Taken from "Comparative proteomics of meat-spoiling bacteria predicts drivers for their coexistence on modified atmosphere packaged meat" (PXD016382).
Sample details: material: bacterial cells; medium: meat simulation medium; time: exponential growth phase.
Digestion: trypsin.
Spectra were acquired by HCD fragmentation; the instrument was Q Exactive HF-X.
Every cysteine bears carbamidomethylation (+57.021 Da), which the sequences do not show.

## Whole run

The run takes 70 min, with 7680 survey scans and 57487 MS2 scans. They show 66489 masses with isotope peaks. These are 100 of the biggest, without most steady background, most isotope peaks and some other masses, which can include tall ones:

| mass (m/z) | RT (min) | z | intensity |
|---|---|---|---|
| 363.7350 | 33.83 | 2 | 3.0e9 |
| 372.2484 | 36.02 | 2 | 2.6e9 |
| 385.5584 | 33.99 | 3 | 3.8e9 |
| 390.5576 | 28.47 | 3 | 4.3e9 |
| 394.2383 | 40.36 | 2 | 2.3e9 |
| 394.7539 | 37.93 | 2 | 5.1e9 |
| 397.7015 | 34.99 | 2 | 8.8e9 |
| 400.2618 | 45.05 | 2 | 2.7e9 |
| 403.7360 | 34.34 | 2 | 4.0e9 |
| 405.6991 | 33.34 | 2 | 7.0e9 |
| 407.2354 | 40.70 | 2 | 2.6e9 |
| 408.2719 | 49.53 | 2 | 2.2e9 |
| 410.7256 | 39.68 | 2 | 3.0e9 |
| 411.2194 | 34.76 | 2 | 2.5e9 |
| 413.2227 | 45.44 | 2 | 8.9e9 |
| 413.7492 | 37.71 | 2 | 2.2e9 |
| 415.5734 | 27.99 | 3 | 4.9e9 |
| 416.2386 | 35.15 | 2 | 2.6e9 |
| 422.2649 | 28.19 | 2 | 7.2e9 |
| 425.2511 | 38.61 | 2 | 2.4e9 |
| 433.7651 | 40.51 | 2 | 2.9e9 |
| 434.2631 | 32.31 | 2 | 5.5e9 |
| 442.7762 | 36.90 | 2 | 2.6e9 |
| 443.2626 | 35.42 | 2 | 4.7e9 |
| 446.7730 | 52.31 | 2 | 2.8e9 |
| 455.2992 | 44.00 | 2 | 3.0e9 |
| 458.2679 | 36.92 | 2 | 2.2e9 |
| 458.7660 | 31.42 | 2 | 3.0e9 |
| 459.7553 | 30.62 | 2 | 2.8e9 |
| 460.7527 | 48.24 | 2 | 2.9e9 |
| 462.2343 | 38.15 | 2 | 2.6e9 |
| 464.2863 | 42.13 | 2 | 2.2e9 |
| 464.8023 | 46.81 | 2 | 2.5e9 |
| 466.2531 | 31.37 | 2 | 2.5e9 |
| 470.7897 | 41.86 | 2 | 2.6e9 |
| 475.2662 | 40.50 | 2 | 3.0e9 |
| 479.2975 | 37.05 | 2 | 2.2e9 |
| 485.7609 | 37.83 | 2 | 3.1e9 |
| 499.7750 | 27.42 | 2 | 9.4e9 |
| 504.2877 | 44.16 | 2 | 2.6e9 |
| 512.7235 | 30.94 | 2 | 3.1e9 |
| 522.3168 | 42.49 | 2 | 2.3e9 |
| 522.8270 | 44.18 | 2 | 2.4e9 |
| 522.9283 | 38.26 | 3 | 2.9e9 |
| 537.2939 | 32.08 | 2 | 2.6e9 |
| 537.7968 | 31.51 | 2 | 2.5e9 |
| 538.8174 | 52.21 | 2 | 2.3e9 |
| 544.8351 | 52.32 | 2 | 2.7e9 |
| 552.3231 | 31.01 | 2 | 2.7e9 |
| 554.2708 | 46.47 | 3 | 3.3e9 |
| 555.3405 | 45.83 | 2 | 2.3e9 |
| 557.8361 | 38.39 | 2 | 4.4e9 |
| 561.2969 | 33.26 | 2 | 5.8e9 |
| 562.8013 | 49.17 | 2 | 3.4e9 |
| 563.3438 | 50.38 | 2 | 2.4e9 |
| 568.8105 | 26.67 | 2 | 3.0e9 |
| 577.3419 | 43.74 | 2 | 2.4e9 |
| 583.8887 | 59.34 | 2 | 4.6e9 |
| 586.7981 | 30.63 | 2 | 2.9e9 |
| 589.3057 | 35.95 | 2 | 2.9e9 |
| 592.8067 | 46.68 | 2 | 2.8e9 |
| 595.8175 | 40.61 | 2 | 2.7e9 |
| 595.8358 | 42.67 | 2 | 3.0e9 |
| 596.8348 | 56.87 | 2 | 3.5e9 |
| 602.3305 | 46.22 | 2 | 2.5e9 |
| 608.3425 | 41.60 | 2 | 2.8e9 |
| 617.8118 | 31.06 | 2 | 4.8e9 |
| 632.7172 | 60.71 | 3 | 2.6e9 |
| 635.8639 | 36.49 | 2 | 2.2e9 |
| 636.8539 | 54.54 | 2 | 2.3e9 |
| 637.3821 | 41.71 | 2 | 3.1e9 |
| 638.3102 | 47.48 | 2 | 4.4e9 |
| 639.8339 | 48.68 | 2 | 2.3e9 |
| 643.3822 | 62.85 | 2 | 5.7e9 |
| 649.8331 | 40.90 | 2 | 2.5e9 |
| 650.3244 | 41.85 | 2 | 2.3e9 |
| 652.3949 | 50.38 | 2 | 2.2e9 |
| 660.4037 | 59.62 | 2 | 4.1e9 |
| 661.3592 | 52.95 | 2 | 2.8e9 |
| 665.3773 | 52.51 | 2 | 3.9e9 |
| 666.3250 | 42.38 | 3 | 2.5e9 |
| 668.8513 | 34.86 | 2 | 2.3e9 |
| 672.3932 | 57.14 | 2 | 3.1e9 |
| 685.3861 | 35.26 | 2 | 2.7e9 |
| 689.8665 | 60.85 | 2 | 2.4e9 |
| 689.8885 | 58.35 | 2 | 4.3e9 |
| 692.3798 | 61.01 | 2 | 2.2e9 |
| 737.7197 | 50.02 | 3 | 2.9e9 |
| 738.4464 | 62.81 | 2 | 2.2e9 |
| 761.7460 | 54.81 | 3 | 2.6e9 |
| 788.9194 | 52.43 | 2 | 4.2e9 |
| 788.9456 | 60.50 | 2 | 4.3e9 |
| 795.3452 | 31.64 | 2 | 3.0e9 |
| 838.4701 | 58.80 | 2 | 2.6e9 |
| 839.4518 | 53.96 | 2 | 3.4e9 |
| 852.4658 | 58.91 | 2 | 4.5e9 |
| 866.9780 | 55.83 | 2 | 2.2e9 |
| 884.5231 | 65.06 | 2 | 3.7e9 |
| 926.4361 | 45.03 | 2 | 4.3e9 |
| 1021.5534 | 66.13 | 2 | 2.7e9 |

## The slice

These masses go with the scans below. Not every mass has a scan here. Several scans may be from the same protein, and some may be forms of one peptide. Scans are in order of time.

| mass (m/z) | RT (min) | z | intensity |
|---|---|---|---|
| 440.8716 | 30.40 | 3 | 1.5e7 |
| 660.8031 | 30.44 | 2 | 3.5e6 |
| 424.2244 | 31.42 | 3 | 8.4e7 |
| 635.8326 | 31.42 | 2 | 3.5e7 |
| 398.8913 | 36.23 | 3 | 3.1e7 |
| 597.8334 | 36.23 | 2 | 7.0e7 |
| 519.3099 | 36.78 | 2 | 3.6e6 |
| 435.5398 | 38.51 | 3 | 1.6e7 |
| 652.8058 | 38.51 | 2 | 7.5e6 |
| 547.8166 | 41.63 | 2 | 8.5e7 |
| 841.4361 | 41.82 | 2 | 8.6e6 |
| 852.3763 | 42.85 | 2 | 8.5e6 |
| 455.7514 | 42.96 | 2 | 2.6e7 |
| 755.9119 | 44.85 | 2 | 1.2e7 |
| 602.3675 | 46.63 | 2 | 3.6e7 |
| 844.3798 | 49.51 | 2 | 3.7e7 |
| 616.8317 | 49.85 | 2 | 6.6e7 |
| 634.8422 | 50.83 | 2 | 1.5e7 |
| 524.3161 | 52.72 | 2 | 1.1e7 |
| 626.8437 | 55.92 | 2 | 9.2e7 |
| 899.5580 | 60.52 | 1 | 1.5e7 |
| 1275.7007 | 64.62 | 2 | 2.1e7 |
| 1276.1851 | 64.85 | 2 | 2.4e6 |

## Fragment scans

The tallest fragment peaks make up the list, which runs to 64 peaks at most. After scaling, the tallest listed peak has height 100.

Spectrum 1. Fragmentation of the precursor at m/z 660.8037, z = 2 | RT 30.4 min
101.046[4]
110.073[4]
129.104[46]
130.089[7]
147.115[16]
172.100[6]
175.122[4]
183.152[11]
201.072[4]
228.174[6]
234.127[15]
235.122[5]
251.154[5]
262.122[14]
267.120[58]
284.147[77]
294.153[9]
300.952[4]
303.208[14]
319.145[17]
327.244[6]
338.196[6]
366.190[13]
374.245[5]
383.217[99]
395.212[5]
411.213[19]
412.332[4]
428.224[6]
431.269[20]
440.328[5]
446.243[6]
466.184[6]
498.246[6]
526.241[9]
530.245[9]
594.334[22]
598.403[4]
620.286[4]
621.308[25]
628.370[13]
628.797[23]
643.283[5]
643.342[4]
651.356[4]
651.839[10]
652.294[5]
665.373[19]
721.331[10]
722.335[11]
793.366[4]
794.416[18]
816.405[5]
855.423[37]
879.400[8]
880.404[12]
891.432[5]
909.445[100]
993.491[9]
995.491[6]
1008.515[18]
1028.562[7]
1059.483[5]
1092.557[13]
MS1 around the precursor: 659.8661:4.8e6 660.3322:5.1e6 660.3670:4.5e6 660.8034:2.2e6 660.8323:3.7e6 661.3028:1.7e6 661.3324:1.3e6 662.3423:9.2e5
Interpreted peaks: y1 = 175.122; y3 = 395.212; y5 = 621.308; y7 = 855.423; y9 = 1059.483; y9++ = 530.245; b2 = 262.122; b3 = 319.145; b4 = 466.184; y9-CH4SO = 995.491; y9-CH4SO++ = 498.246; a2 = 234.127; precursor-NH3++ = 652.294; H immonium = 110.073
Proposed peptide: NFGM[Oxidation]PHPEGYR (confidence 90%)
From: Acetyl-coenzyme A carboxylase carboxyl transferase subunit alpha (accA, A0A1D2LE85)
Probably co-isolated: KVVISAPASGDM[Oxidation]K [z=2] - y1 = 147.115; b2 = 228.174; y2 = 294.153; b3 = 327.244; b4 = 440.328; b6 = 598.403; y7 = 721.331; y9 = 879.400

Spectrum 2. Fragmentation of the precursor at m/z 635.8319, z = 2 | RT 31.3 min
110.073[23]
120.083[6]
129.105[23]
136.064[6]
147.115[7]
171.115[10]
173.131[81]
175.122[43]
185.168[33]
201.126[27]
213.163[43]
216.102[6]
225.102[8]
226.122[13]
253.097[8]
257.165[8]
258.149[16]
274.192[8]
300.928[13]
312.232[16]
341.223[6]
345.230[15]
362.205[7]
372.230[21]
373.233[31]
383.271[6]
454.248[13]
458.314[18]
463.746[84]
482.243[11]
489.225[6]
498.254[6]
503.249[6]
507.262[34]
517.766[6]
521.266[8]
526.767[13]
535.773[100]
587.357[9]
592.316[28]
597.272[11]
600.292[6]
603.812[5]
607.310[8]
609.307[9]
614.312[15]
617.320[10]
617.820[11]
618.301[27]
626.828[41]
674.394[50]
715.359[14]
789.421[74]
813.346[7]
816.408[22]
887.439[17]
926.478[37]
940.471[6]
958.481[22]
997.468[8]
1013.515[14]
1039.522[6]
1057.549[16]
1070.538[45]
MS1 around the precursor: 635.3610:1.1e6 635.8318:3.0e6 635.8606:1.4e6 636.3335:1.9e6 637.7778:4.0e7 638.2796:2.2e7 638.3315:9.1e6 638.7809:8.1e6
Interpreted peaks: y1 = 175.122; y2 = 274.192; y3 = 345.230; y4 = 458.314; y5 = 587.357; y6 = 674.394; y7 = 789.421; y8 = 926.478; y8++ = 463.746; y9 = 1013.515; y9++ = 507.262; y10 = 1070.538; y10++ = 535.773; y11++ = 592.316; b2 = 201.126; b3 = 258.149; b5 = 482.243; b6 = 597.272; b8 = 813.346; b10 = 997.468; y2-NH3 = 257.165; y9-H2O++ = 498.254; y10-H2O++ = 526.767; a2 = 173.131; a5 = 454.248; precursor-H2O++ = 626.828; int LG = 171.115; int SH = 225.102; int HD = 253.097; H immonium = 110.073
Proposed peptide: SLGSHDSEIAVR (confidence 99%)
From: Uncharacterized protein (CNY62_12390, A0A1D2LUR8)

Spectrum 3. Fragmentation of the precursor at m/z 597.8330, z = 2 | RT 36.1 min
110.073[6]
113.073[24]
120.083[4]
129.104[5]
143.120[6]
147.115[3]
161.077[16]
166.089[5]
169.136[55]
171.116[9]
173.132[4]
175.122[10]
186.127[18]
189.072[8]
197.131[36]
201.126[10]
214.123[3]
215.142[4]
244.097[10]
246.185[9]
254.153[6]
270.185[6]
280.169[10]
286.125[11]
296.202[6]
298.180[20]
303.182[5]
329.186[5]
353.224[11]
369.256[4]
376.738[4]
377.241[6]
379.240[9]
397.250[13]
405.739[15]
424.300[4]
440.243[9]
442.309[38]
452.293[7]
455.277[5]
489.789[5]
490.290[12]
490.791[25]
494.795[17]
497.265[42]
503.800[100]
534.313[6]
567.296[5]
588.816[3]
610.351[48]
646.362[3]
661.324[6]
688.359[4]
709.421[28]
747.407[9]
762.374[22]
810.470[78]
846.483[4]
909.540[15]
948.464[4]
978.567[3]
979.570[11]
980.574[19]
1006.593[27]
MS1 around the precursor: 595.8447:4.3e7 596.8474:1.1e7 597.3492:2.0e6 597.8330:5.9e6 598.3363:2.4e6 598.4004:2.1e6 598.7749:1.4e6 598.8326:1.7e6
Interpreted peaks: y1 = 175.122; y2 = 303.182; y3 = 440.243; y4 = 497.265; y5 = 610.351; y6 = 709.421; y7 = 810.470; y7++ = 405.739; y8 = 909.540; y8++ = 455.277; y9 = 1006.593; y9++ = 503.800; b2 = 189.072; b3 = 286.125; y9-H2O++ = 494.795; a2 = 161.077; int IG-CO = 143.120; int PV-CO = 169.136; int IG = 171.116; int VT-CO = 173.132; int PV = 197.131; int VT = 201.126; int VIG = 270.185; int PVT-H2O = 280.169; int PVT = 298.180; int PVTV = 397.250; H immonium = 110.073
Proposed peptide: GMPVTVIGHQR (confidence 99%)
From: Acetyl-coenzyme A carboxylase carboxyl transferase subunit alpha (accA, A0A1D2LE85)

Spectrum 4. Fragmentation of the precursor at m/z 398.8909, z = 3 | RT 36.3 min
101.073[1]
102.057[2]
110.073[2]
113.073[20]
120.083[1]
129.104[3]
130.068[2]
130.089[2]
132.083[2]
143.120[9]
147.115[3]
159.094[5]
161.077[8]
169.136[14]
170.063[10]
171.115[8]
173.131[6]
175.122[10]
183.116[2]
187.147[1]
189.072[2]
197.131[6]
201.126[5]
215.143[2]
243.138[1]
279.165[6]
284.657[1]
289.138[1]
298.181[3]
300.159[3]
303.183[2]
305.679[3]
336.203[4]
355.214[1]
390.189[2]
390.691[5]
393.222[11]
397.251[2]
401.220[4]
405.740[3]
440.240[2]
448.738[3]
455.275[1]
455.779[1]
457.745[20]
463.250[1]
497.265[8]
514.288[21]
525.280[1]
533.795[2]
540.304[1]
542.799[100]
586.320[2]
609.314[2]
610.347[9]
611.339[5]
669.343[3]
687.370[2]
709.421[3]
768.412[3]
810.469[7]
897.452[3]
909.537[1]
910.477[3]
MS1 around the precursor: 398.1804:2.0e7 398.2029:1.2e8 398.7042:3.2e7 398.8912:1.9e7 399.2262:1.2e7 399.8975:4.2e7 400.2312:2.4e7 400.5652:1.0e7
Same neutral mass as scan 3, at another charge and at about the same time. The peaks in common include scan 3's y3, y4, y5, y6, y7, y7++, y8 and y8++.
Interpreted peaks: y1 = 175.122; y2 = 303.183; y3 = 440.240; y4 = 497.265; y5 = 610.347; y5++ = 305.679; y6 = 709.421; y6++ = 355.214; y7 = 810.469; y7++ = 405.740; y8 = 909.537; y8++ = 455.275; y9+++ = 336.203; b2 = 189.072; a2 = 161.077; Q immonium = 101.073; H immonium = 110.073
Proposed peptide: GMPVTVIGHQR (confidence 99%)
From: Acetyl-coenzyme A carboxylase carboxyl transferase subunit alpha (accA, A0A1D2LE85)

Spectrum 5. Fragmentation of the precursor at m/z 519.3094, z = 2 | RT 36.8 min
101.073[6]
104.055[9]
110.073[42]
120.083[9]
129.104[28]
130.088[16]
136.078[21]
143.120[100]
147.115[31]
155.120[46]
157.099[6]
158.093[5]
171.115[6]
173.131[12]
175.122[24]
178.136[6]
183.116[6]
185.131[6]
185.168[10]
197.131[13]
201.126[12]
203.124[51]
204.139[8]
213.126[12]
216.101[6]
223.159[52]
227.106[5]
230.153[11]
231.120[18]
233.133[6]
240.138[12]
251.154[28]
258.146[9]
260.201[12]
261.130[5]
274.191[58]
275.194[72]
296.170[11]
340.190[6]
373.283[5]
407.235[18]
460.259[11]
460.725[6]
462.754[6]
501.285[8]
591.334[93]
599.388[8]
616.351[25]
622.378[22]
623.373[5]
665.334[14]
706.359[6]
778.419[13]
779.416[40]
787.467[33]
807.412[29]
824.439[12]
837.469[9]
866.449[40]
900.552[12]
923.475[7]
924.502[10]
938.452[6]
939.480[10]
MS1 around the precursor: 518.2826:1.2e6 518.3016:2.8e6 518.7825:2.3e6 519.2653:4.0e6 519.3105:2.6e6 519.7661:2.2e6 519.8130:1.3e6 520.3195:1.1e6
Interpreted peaks: y1 = 147.115; y2 = 260.201; y3 = 373.283; y5 = 599.388; y7 = 787.467; y8 = 900.552; b2 = 251.154; b6 = 665.334; b7 = 778.419; y1-H2O = 129.104; y1-NH3 = 130.088; a2 = 223.159; int PEL = 340.190; H immonium = 110.073
Proposed peptide: HITSPELLK (confidence 99%)
From: Acetyl-coenzyme A carboxylase carboxyl transferase subunit alpha (accA, A0A1D2LE85)

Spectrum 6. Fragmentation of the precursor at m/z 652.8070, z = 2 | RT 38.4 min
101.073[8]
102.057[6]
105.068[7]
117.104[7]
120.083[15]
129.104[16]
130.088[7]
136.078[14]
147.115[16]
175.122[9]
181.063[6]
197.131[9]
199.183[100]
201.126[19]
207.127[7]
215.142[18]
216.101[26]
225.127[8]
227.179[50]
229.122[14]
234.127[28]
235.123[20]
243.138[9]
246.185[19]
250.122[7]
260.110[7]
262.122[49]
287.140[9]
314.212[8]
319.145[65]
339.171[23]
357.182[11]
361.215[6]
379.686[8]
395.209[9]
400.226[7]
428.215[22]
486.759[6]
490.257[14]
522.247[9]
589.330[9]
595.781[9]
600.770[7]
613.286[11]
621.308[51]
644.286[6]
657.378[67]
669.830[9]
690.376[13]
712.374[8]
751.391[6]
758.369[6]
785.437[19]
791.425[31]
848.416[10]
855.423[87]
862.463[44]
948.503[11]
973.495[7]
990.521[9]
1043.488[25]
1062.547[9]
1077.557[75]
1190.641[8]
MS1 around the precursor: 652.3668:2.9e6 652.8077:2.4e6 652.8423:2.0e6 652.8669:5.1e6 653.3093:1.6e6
Against scan 1, this peptide measures about 15.99 Da lighter. Shared peaks include that scan's b2, b3, y1, y3, y5 and y7. Shifted by that mass, divided by the ion's charge: that scan's y9 to 1043.488, y9++ to 522.247.
Interpreted peaks: y1 = 175.122; y3 = 395.209; y5 = 621.308; y6 = 758.369; y6++ = 379.686; y7 = 855.423; y7++ = 428.215; y9 = 1043.488; y9++ = 522.247; y10++ = 595.781; b2 = 262.122; b3 = 319.145; a2 = 234.127; precursor-NH3++ = 644.286; E immonium = 102.057; F immonium = 120.083; Y immonium = 136.078
Proposed peptide: NFGMPHPEGYR (confidence 99%)
From: Acetyl-coenzyme A carboxylase carboxyl transferase subunit alpha (accA, A0A1D2LE85)

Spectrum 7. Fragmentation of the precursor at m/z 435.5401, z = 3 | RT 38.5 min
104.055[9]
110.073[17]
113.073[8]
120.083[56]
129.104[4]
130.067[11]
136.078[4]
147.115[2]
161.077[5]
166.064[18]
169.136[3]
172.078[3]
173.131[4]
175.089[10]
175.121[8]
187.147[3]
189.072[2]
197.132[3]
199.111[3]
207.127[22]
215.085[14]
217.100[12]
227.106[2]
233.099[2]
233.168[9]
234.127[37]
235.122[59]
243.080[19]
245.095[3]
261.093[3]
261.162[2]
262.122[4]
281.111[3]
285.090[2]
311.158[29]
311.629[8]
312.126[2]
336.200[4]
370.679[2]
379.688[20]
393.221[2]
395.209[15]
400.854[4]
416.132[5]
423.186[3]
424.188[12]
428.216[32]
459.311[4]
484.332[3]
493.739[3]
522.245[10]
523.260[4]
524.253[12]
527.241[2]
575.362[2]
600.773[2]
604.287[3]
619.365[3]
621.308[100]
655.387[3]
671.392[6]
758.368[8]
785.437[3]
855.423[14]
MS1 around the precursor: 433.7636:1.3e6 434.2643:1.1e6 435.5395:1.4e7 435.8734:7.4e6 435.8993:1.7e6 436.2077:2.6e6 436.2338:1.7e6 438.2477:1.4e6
The same neutral mass as scan 6, in a different charge state and at about the same time. Recurring here: scan 6's y1, y3, y5, y6, y6++, y7, y7++ and y9++.
Interpreted peaks: y1 = 175.121; y3 = 395.209; y4 = 524.253; y5 = 621.308; y5++ = 311.158; y6 = 758.368; y6++ = 379.688; y7 = 855.423; y7++ = 428.216; y8++ = 493.739; y9++ = 522.245; b2 = 262.122; y5-NH3 = 604.287; y6-H2O++ = 370.679; b2-NH3 = 245.095; a2 = 234.127; int GM-CO = 161.077; int GM = 189.072; int PE-CO = 199.111; int PH-CO = 207.127; int PE = 227.106; int PH = 235.122; int GMPH = 423.186; M immonium = 104.055; H immonium = 110.073; F immonium = 120.083; Y immonium = 136.078
Proposed peptide: NFGMPHPEGYR (confidence 99%)
From: Acetyl-coenzyme A carboxylase carboxyl transferase subunit alpha (accA, A0A1D2LE85)

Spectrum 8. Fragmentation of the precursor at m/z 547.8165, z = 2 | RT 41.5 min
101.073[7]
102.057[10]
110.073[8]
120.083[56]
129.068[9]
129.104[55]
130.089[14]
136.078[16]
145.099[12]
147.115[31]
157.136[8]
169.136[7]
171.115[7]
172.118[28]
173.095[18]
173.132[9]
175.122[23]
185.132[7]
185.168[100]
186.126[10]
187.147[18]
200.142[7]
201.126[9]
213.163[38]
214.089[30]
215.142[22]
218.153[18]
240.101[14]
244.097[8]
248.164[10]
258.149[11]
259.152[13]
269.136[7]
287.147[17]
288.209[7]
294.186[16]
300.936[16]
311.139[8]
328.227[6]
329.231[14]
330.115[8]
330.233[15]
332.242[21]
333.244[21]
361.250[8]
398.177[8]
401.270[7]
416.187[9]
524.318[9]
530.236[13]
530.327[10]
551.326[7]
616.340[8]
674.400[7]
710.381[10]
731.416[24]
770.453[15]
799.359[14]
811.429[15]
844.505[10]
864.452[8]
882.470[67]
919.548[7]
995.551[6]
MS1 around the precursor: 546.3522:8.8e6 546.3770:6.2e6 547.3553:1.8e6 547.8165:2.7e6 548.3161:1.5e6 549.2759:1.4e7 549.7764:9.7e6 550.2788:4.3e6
Interpreted peaks: y1 = 147.115; y2 = 248.164; y3 = 361.250; y4 = 524.318; y6 = 710.381; y7 = 811.429; y8 = 882.470; y9 = 995.551; b2 = 213.163; y1-H2O = 129.104; y1-NH3 = 130.089; y8-H2O = 864.452; a2 = 185.168; Y immonium = 136.078
Proposed peptide: VIATADYLTK (confidence 99%)
From: Uncharacterized protein (CNY62_12390, A0A1D2LUR8)

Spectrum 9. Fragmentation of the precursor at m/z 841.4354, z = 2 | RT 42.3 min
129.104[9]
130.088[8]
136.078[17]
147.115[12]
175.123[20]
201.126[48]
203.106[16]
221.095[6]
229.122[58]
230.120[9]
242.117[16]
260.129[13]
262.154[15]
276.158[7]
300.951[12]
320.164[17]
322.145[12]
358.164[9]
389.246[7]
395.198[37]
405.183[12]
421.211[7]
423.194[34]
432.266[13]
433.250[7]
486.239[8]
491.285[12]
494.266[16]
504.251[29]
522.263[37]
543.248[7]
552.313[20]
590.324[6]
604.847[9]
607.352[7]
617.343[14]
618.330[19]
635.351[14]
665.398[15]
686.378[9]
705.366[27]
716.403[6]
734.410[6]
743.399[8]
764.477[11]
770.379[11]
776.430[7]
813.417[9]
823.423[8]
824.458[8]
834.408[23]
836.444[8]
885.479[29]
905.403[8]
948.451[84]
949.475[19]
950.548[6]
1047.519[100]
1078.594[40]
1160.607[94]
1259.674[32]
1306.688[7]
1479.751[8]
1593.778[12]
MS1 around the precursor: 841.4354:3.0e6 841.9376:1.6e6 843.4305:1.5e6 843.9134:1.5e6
Interpreted peaks: y1 = 175.123; y2 = 262.154; y4 = 432.266; y6 = 618.330; y7 = 705.366; y8 = 834.408; y9 = 948.451; y10 = 1047.519; y11 = 1160.607; y12 = 1259.674; y14 = 1479.751; b2 = 203.106; b3 = 260.129; b4 = 423.194; b5 = 522.263; b6 = 635.351; b7 = 734.410; b3-H2O = 242.117; b4-H2O = 405.183; b5-H2O = 504.251; b6-H2O = 617.343; b7-H2O = 716.403; a4 = 395.198; a5 = 494.266; a6 = 607.352; int GY = 221.095; int GYV = 320.164; int TGY = 322.145; int TGYV = 421.211; int GYVI = 433.250; Y immonium = 136.078
Proposed peptide: TTGYVIVNESGEAVSR (confidence 99%)
From: Uncharacterized protein (CNY62_12390, A0A1D2LUR8)

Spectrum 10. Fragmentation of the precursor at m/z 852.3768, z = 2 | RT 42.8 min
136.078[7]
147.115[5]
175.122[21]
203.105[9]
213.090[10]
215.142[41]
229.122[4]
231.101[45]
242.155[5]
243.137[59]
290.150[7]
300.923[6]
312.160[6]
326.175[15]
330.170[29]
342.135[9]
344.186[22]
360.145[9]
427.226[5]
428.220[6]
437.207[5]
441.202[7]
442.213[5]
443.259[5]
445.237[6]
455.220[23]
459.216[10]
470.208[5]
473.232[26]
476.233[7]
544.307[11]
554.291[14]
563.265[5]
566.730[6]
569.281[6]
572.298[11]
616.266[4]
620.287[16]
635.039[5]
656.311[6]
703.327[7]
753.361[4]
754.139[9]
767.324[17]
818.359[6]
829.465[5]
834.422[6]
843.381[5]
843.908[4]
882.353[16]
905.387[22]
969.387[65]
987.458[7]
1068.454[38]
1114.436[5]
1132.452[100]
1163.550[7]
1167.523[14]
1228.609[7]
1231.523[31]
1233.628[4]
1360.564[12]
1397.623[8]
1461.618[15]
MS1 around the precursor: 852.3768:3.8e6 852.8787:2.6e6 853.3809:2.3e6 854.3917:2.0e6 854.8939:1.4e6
Interpreted peaks: y1 = 175.122; y2 = 290.150; y3 = 476.233; y4 = 563.265; y5 = 620.287; y6 = 767.324; y7 = 882.353; y8 = 969.387; y9 = 1132.452; y9++ = 566.730; y10 = 1231.523; y10++ = 616.266; y11 = 1360.564; y12 = 1461.618; b2 = 243.137; b3 = 344.186; b4 = 473.232; b5 = 572.298; y6-CH4SO = 703.327; y7-CH4SO = 818.359; y8-CH4SO = 905.387; y9-CH4SO = 1068.454; y9-H2O = 1114.436; y10-CH4SO = 1167.523; y12-CH4SO = 1397.623; b3-H2O = 326.175; b4-H2O = 455.220; b5-H2O = 554.291; a2 = 215.142; a4 = 445.237; a5 = 544.307; int ET-CO = 203.105; int ET-H2O = 213.090; int EV = 229.122; int ET = 231.101; int TEV-H2O = 312.160; int TEV = 330.170; int ETE-H2O = 342.135; int ETE = 360.145; int ETEV = 459.216; Y immonium = 136.078
Proposed peptide: LETEVYSDM[Oxidation]GSWDR (confidence 99%)
From: Acetyl-coenzyme A carboxylase carboxyl transferase subunit alpha (accA, A0A1D2LE85)

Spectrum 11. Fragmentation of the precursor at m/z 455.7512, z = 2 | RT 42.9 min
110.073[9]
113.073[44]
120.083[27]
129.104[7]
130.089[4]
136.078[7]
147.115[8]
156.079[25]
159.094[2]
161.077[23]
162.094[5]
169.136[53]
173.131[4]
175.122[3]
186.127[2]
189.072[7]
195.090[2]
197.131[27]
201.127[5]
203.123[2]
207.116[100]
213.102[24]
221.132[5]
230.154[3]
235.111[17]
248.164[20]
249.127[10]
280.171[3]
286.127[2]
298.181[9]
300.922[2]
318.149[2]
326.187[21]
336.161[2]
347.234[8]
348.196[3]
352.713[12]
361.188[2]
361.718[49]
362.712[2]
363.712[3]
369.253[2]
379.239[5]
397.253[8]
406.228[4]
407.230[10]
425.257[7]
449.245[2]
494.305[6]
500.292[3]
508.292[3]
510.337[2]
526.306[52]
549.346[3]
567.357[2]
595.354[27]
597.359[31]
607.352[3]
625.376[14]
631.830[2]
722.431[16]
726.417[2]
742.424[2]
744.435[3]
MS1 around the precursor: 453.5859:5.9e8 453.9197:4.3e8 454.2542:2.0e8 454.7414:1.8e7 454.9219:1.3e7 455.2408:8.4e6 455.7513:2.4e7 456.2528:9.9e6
Against scan 4, the neutral mass is about 284.16 Da lighter. Recurring here: scan 4's b2. Shifted by that mass: scan 4's y3 to 156.079 (y1 here), y4 to 213.102 (y2 here), y5 to 326.187 (y3 here), y6 to 425.257 (y4 here), y7 to 526.306 (y5 here).
Interpreted peaks: y1 = 156.079; y2 = 213.102; y3 = 326.187; y4 = 425.257; y5 = 526.306; y6 = 625.376; y7 = 722.431; y7++ = 361.718; b2 = 189.072; b3 = 286.127; y2-H2O = 195.090; y5-H2O = 508.292; y7-H2O++ = 352.713; a2 = 161.077; int PVT-H2O = 280.171; int PVT = 298.181; int PVTV = 397.253; int PVTVI = 510.337; int PVTVIG = 567.357; H immonium = 110.073
Proposed peptide: GMPVTVIGH (confidence 99%)
From: Acetyl-coenzyme A carboxylase carboxyl transferase subunit alpha (accA, A0A1D2LE85)

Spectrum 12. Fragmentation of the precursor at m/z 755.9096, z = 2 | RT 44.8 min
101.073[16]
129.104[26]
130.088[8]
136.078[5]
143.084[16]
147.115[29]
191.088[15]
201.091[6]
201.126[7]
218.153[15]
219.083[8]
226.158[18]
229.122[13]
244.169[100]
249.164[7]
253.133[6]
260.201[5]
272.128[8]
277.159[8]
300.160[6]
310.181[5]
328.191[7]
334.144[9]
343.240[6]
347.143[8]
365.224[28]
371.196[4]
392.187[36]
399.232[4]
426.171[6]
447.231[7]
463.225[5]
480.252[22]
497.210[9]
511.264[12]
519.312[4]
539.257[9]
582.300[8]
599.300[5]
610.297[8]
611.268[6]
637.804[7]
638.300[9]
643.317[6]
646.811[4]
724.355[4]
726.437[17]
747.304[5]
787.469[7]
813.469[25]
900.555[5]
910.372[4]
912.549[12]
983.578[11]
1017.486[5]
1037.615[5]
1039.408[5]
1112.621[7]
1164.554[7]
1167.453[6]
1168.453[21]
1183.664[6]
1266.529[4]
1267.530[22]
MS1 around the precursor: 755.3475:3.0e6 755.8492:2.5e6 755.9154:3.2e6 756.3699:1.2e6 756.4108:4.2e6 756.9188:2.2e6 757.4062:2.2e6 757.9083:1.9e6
Compared with scan 5, this peptide measures about 473.20 Da heavier. Recurring here: that scan's y1, y2, y7 and y8. Moved by the same mass: scan 5's b2 to 724.355 (b7 here).
Interpreted peaks: y1 = 147.115; y2 = 260.201; y7 = 787.469; y8 = 900.555; y9 = 1037.615; y9++ = 519.312; b2 = 143.084; b3 = 272.128; b6 = 611.268; b7 = 724.355; y1-H2O = 129.104; y1-NH3 = 130.088
Proposed peptide: AAEAMHITSPELLK (confidence 90%)
From: Acetyl-coenzyme A carboxylase carboxyl transferase subunit alpha (accA, A0A1D2LE85)

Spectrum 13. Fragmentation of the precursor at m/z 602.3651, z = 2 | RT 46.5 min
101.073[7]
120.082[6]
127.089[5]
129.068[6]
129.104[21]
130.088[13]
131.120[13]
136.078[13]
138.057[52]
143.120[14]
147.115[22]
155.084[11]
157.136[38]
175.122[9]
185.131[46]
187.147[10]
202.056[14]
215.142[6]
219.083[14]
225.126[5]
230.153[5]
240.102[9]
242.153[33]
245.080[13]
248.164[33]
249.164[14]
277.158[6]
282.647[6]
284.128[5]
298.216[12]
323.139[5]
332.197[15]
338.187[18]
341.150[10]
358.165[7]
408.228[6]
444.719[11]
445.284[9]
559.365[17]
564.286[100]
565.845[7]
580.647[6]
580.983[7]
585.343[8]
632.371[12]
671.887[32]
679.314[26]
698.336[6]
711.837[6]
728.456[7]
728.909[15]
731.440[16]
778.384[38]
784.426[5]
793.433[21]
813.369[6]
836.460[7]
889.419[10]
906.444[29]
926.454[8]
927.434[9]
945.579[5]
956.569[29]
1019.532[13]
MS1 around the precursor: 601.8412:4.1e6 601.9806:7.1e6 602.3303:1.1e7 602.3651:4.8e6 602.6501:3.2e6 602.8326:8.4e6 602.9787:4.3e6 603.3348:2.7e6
Interpreted peaks: y1 = 147.115; y2 = 248.164; b6 = 728.456; b8 = 956.569; y1-NH3 = 130.088; y2-H2O = 230.153; F immonium = 120.082
Proposed peptide: RPIITFIDTK (confidence 90%)
From: Acetyl-coenzyme A carboxylase carboxyl transferase subunit alpha (accA, A0A1D2LE85)

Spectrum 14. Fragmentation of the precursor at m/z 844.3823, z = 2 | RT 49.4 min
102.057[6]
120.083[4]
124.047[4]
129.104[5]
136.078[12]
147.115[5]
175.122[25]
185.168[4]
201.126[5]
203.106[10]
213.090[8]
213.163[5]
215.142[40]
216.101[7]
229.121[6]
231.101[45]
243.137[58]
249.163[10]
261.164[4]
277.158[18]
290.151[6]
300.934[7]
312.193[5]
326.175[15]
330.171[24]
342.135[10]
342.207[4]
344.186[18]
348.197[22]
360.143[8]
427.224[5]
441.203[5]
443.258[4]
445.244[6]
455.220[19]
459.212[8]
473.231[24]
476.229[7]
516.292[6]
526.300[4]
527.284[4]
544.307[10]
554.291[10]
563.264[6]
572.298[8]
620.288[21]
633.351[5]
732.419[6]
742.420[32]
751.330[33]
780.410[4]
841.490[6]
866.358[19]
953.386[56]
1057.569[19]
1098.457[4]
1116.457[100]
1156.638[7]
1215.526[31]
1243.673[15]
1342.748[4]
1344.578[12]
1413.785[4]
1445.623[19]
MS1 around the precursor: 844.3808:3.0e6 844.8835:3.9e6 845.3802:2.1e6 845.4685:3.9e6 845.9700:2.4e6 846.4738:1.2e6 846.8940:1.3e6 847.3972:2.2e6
Compared with scan 10, the neutral mass is about 15.99 Da lighter. The peaks in common include that scan's b3, b4, b5, y1, y2, y3, y4 and y5. Moved by the same mass: scan 10's y6 to 751.330, y7 to 866.358, y8 to 953.386, y9 to 1116.457, y10 to 1215.526.
Interpreted peaks: y1 = 175.122; y2 = 290.151; y3 = 476.229; y4 = 563.264; y5 = 620.288; y6 = 751.330; y7 = 866.358; y8 = 953.386; y9 = 1116.457; y10 = 1215.526; y11 = 1344.578; y12 = 1445.623; b2 = 243.137; b3 = 344.186; b4 = 473.231; b5 = 572.298; b3-H2O = 326.175; b4-H2O = 455.220; b5-H2O = 554.291; a2 = 215.142; a5 = 544.307; int EV-CO = 201.126; int ET-CO = 203.106; int ET-H2O = 213.090; int EV = 229.121; int ET = 231.101; int TEV = 330.171; int ETE-H2O = 342.135; int ETE = 360.143; int ETEV = 459.212; E immonium = 102.057; Y immonium = 136.078
Proposed peptide: LETEVYSDMGSWDR (confidence 99%)
From: Acetyl-coenzyme A carboxylase carboxyl transferase subunit alpha (accA, A0A1D2LE85)

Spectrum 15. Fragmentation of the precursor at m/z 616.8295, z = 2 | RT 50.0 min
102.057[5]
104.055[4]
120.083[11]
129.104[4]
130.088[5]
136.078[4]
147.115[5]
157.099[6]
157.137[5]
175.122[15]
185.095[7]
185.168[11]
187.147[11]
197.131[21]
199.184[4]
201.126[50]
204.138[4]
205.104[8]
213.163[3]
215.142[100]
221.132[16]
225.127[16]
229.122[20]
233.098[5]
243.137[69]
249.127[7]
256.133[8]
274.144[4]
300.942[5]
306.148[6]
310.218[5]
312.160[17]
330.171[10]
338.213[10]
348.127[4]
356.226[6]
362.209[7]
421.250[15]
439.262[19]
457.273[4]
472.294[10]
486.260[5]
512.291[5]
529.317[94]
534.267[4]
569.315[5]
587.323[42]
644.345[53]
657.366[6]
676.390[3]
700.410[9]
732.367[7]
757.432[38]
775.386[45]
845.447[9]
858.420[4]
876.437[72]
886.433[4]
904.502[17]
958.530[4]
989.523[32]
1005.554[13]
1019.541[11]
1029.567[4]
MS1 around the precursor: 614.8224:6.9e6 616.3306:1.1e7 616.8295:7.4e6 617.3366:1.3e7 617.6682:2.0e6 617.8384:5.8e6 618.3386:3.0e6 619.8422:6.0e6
Interpreted peaks: y1 = 175.122; y4 = 472.294; y5 = 529.317; y6 = 644.345; y7 = 775.386; y8 = 876.437; y9 = 989.523; b2 = 243.137; b3 = 356.226; b4 = 457.273; y5-NH3 = 512.291; y8-H2O = 858.420; y9-H2O++ = 486.260; b2-H2O = 225.127; b3-H2O = 338.213; b4-H2O = 439.262; a1 = 102.057; a2 = 215.142; int PS-CO = 157.099; int PS = 185.095; int SL = 201.126; int TM-CO = 205.104; int TM = 233.098; int TMD = 348.127; M immonium = 104.055
Proposed peptide: ELLTMDGPSLR via the M+1 peak (confidence 99%)
From: Acetyl-coenzyme A carboxylase carboxyl transferase subunit alpha (accA, A0A1D2LE85)

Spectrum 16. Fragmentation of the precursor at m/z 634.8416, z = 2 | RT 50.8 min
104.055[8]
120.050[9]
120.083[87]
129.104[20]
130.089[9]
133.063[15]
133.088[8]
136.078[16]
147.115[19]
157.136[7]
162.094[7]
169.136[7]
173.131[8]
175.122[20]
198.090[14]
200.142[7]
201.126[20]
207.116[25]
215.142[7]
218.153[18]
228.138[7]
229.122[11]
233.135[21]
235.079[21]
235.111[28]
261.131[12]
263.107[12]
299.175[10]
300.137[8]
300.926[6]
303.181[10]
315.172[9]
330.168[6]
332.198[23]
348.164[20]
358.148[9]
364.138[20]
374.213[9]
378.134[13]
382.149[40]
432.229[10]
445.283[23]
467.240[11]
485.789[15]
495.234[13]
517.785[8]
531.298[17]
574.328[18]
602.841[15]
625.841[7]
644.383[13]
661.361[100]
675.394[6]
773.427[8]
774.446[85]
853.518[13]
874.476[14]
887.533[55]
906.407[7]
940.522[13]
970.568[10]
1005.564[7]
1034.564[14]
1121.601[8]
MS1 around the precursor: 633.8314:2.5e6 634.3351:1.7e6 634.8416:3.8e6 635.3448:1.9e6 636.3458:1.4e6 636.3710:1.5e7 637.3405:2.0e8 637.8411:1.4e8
Interpreted peaks: y1 = 147.115; y2 = 218.153; y3 = 332.198; y4 = 445.283; y5 = 574.328; y6 = 661.361; y7 = 774.446; y8 = 887.533; y9 = 1034.564; y9++ = 517.785; y10 = 1121.601; b2 = 235.111; b3 = 382.149; b4 = 495.234; y1-H2O = 129.104; y1-NH3 = 130.089; y2-H2O = 200.142; y2-NH3 = 201.126; y3-NH3 = 315.172; y9-CH4SO = 970.568; y9-CH4SO++ = 485.789; b3-H2O = 364.138; a2 = 207.116; a4 = 467.240; precursor-CH4SO++ = 602.841; precursor-H2O++ = 625.841; int LN = 228.138; int M[Oxidation]L-CO = 233.135; int SM[Oxidation] = 235.079; int M[Oxidation]L = 261.131; int LNA = 299.175; int LSE = 330.168; int SM[Oxidation]L = 348.164; int M[Oxidation]LL = 374.213; M immonium = 104.055; F immonium = 120.083
Proposed peptide: FSM[Oxidation]LLSELNAK (confidence 99%)
From: Uncharacterized protein (CNY62_12390, A0A1D2LUR8)

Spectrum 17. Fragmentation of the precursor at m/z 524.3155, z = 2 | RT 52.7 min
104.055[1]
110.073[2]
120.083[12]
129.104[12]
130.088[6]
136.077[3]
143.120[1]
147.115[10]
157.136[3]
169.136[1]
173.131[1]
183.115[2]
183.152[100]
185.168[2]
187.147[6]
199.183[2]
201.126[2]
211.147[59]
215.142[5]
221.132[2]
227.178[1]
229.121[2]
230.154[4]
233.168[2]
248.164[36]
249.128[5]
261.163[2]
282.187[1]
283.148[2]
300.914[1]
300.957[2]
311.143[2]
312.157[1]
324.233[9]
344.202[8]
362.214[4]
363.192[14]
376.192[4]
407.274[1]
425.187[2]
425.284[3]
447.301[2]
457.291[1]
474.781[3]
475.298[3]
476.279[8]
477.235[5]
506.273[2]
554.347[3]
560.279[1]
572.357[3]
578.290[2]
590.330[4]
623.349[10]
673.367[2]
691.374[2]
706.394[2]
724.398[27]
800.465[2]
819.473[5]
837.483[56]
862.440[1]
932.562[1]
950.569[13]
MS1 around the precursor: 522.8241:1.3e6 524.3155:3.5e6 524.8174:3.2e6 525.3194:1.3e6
Against scan 13, this peptide measures about 156.10 Da lighter. Shared peaks include that scan's y1 and y2. Shifted by that mass: that scan's b6 to 572.357 (b5 here), b8 to 800.465 (b7 here).
Interpreted peaks: y1 = 147.115; y2 = 248.164; y3 = 363.192; y4 = 476.279; y5 = 623.349; y6 = 724.398; y7 = 837.483; y8 = 950.569; b2 = 211.147; b3 = 324.233; b4 = 425.284; b5 = 572.357; b7 = 800.465; y1-H2O = 129.104; y1-NH3 = 130.088; y2-H2O = 230.154; y6-H2O = 706.394; y7-H2O = 819.473; y8-H2O = 932.562; b4-H2O = 407.274; b5-H2O = 554.347; a2 = 183.152; int IT-CO = 187.147; int II-CO = 199.183; int ID-CO = 201.126; int IT = 215.142; int TF-CO = 221.132; int II = 227.178; int ID = 229.121; int FI-CO = 233.168; int TF = 249.128; int FI = 261.163; int ITF-H2O = 344.202; int ITF = 362.214; int FID = 376.192; int IITF = 475.298; F immonium = 120.083
Proposed peptide: PIITFIDTK (confidence 99%)
From: Acetyl-coenzyme A carboxylase carboxyl transferase subunit alpha (accA, A0A1D2LE85)

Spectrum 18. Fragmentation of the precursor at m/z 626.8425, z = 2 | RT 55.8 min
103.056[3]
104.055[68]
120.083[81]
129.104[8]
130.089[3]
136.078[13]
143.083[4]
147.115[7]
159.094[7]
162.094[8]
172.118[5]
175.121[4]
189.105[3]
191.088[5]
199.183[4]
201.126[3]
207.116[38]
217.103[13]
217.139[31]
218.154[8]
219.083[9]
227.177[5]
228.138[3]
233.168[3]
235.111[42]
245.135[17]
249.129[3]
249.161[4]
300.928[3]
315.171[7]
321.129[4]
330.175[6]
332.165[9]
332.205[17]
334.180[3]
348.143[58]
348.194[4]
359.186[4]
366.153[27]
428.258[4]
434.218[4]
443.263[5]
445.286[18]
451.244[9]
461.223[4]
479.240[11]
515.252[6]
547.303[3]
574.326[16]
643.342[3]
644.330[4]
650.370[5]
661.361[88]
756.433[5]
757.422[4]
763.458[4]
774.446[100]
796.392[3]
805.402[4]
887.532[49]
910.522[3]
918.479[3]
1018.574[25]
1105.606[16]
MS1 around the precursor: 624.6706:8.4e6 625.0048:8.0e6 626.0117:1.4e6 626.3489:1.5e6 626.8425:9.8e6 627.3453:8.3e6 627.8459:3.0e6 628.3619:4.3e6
Against scan 16, the neutral mass is about 16.00 Da lighter. Recurring here: scan 16's b2, y1, y2, y4, y5, y6, y7 and y8. Shifted by that mass: that scan's b3 to 366.153, b4 to 479.240, y9 to 1018.574, y10 to 1105.606.
Interpreted peaks: y1 = 147.115; y2 = 218.154; y4 = 445.286; y5 = 574.326; y6 = 661.361; y7 = 774.446; y8 = 887.532; y9 = 1018.574; y10 = 1105.606; b2 = 235.111; b3 = 366.153; b4 = 479.240; y1-H2O = 129.104; y1-NH3 = 130.089; y2-NH3 = 201.126; y3-NH3 = 315.171; y4-NH3 = 428.258; y6-NH3 = 644.330; y7-H2O = 756.433; y7-NH3 = 757.422; b2-H2O = 217.103; b3-H2O = 348.143; b4-H2O = 461.223; a2 = 207.116; a4 = 451.244; int SM-CO = 191.088; int LL-CO = 199.183; int ML-CO = 217.139; int SM = 219.083; int LL = 227.177; int LN = 228.138; int ML = 245.135; M immonium = 104.055; F immonium = 120.083
Proposed peptide: FSMLLSELNAK (confidence 99%)
From: Uncharacterized protein (CNY62_12390, A0A1D2LUR8)

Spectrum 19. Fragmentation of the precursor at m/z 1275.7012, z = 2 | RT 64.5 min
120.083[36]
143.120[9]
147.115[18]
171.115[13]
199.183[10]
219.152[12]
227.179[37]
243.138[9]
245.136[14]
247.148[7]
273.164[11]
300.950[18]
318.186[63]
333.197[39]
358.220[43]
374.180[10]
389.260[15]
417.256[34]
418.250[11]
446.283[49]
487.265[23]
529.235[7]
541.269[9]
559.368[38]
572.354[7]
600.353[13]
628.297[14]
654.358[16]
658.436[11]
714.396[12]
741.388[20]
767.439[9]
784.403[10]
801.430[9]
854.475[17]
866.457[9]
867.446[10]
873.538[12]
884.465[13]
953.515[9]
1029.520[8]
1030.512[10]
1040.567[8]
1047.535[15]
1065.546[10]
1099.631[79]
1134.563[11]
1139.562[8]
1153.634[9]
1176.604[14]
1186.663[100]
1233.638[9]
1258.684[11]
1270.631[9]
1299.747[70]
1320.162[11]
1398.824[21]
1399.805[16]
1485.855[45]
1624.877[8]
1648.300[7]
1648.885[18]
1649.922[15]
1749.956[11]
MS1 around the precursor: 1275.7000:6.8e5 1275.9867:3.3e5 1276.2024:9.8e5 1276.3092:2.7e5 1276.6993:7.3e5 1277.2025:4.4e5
Interpreted peaks: y1 = 147.115; y2 = 333.197; y3 = 446.283; y4 = 559.368; y5 = 658.436; y8 = 873.538; y10 = 1099.631; y11 = 1186.663; y12 = 1299.747; y13 = 1398.824; y14 = 1485.855; y16 = 1749.956; b2 = 227.179; b3 = 358.220; b5 = 600.353; b6 = 714.396; b7 = 801.430; b9 = 1065.546; b7-NH3 = 784.403; b8-H2O = 884.465; b9-H2O = 1047.535; b10-H2O = 1134.563; b11-H2O = 1233.638; a2 = 199.183; a5 = 572.354; int AV-CO = 143.120; int AV = 171.115; int LE = 243.138; int LM = 245.136; int MLE = 374.180; int LMLE = 487.265; int PESGAV = 541.269
Proposed peptide: ILMLENSTYSVISPESGAVILWK (confidence 98%)
From: Acetyl-coenzyme A carboxylase carboxyl transferase subunit alpha (accA, A0A1D2LE85)

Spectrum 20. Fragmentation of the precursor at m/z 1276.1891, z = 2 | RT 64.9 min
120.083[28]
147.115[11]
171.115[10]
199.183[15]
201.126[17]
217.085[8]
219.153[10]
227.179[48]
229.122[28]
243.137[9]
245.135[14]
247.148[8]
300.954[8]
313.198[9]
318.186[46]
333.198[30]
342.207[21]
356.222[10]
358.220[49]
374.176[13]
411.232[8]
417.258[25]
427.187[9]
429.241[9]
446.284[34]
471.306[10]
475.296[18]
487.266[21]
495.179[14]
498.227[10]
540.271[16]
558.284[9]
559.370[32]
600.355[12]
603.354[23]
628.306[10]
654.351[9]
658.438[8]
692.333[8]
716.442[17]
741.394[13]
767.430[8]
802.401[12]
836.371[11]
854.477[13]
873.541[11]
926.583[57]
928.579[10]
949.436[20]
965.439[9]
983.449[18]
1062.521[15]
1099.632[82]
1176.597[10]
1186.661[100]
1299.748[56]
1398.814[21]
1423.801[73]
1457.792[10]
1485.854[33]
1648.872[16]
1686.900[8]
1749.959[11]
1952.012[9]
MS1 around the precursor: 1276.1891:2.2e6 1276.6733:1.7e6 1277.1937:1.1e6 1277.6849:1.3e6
Relative to scan 19, this peptide measures about 0.98 Da heavier. Recurring here: that scan's y5, y8, y10, y11, y12, y13, y14 and y16. Shifted by that mass: that scan's b7 to 802.401.
Interpreted peaks: y1 = 147.115; y2 = 333.198; y3 = 446.284; y4 = 559.370; y5 = 658.438; y8 = 873.541; y10 = 1099.632; y11 = 1186.661; y12 = 1299.748; y13 = 1398.814; y14 = 1485.854; y16 = 1749.959; y18 = 1952.012; b2 = 227.179; b3 = 358.220; b4 = 471.306; b5 = 600.355; b7 = 802.401; a2 = 199.183; int AV = 171.115; int IS = 201.126; int ES = 217.085; int LE = 243.137; int LM = 245.135; int LMLE = 487.266
Proposed peptide: ILMLEN[Deamidated]STYSVISPESGAVILWK (confidence 95%)
From: Acetyl-coenzyme A carboxylase carboxyl transferase subunit alpha (accA, A0A1D2LE85)

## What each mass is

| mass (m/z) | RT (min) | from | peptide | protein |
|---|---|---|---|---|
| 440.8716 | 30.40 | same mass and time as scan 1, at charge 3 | NFGM[Oxidation]PHPEGYR | accA |
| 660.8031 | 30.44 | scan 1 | NFGM[Oxidation]PHPEGYR | accA |
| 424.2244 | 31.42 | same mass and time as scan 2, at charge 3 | SLGSHDSEIAVR | Uncharacterized protein (A0A1D2LUR8) |
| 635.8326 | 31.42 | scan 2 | SLGSHDSEIAVR | Uncharacterized protein (A0A1D2LUR8) |
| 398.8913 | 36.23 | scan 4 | GMPVTVIGHQR | accA |
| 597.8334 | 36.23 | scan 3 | GMPVTVIGHQR | accA |
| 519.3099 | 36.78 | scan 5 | HITSPELLK | accA |
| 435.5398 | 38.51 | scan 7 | NFGMPHPEGYR | accA |
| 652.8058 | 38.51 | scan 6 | NFGMPHPEGYR | accA |
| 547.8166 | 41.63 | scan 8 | VIATADYLTK | Uncharacterized protein (A0A1D2LUR8) |
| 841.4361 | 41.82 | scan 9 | TTGYVIVNESGEAVSR | Uncharacterized protein (A0A1D2LUR8) |
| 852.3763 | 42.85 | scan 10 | LETEVYSDM[Oxidation]GSWDR | accA |
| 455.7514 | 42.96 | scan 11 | GMPVTVIGH | accA |
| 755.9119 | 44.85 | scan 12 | AAEAMHITSPELLK | accA |
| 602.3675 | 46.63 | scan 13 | RPIITFIDTK | accA |
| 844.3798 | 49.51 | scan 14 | LETEVYSDMGSWDR | accA |
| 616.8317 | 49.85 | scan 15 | ELLTMDGPSLR via the M+1 peak | accA |
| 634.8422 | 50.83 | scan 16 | FSM[Oxidation]LLSELNAK | Uncharacterized protein (A0A1D2LUR8) |
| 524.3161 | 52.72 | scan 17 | PIITFIDTK | accA |
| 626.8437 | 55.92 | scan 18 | FSMLLSELNAK | Uncharacterized protein (A0A1D2LUR8) |
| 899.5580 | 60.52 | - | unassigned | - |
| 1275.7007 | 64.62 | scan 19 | ILMLENSTYSVISPESGAVILWK | accA |
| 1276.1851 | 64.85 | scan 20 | ILMLEN[Deamidated]STYSVISPESGAVILWK | accA |

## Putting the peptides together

- Scans 1, 3, 4, 5, 6, 7, 10, 11, 12, 13, 14, 15, 17, 19 and 20: 10 peptides of Acetyl-coenzyme A carboxylase carboxyl transferase subunit alpha (accA, A0A1D2LE85). These scans cover residues 46-59, 106-116, 127-137, 151-160, 213-235, 243-256 and 292-302 of its 318 residues.
- Scans 2, 8, 9, 16 and 18: 4 peptides of Uncharacterized protein (CNY62_12390, A0A1D2LUR8). These scans cover residues 41-56, 82-93, 209-219 and 225-234 of its 275 residues.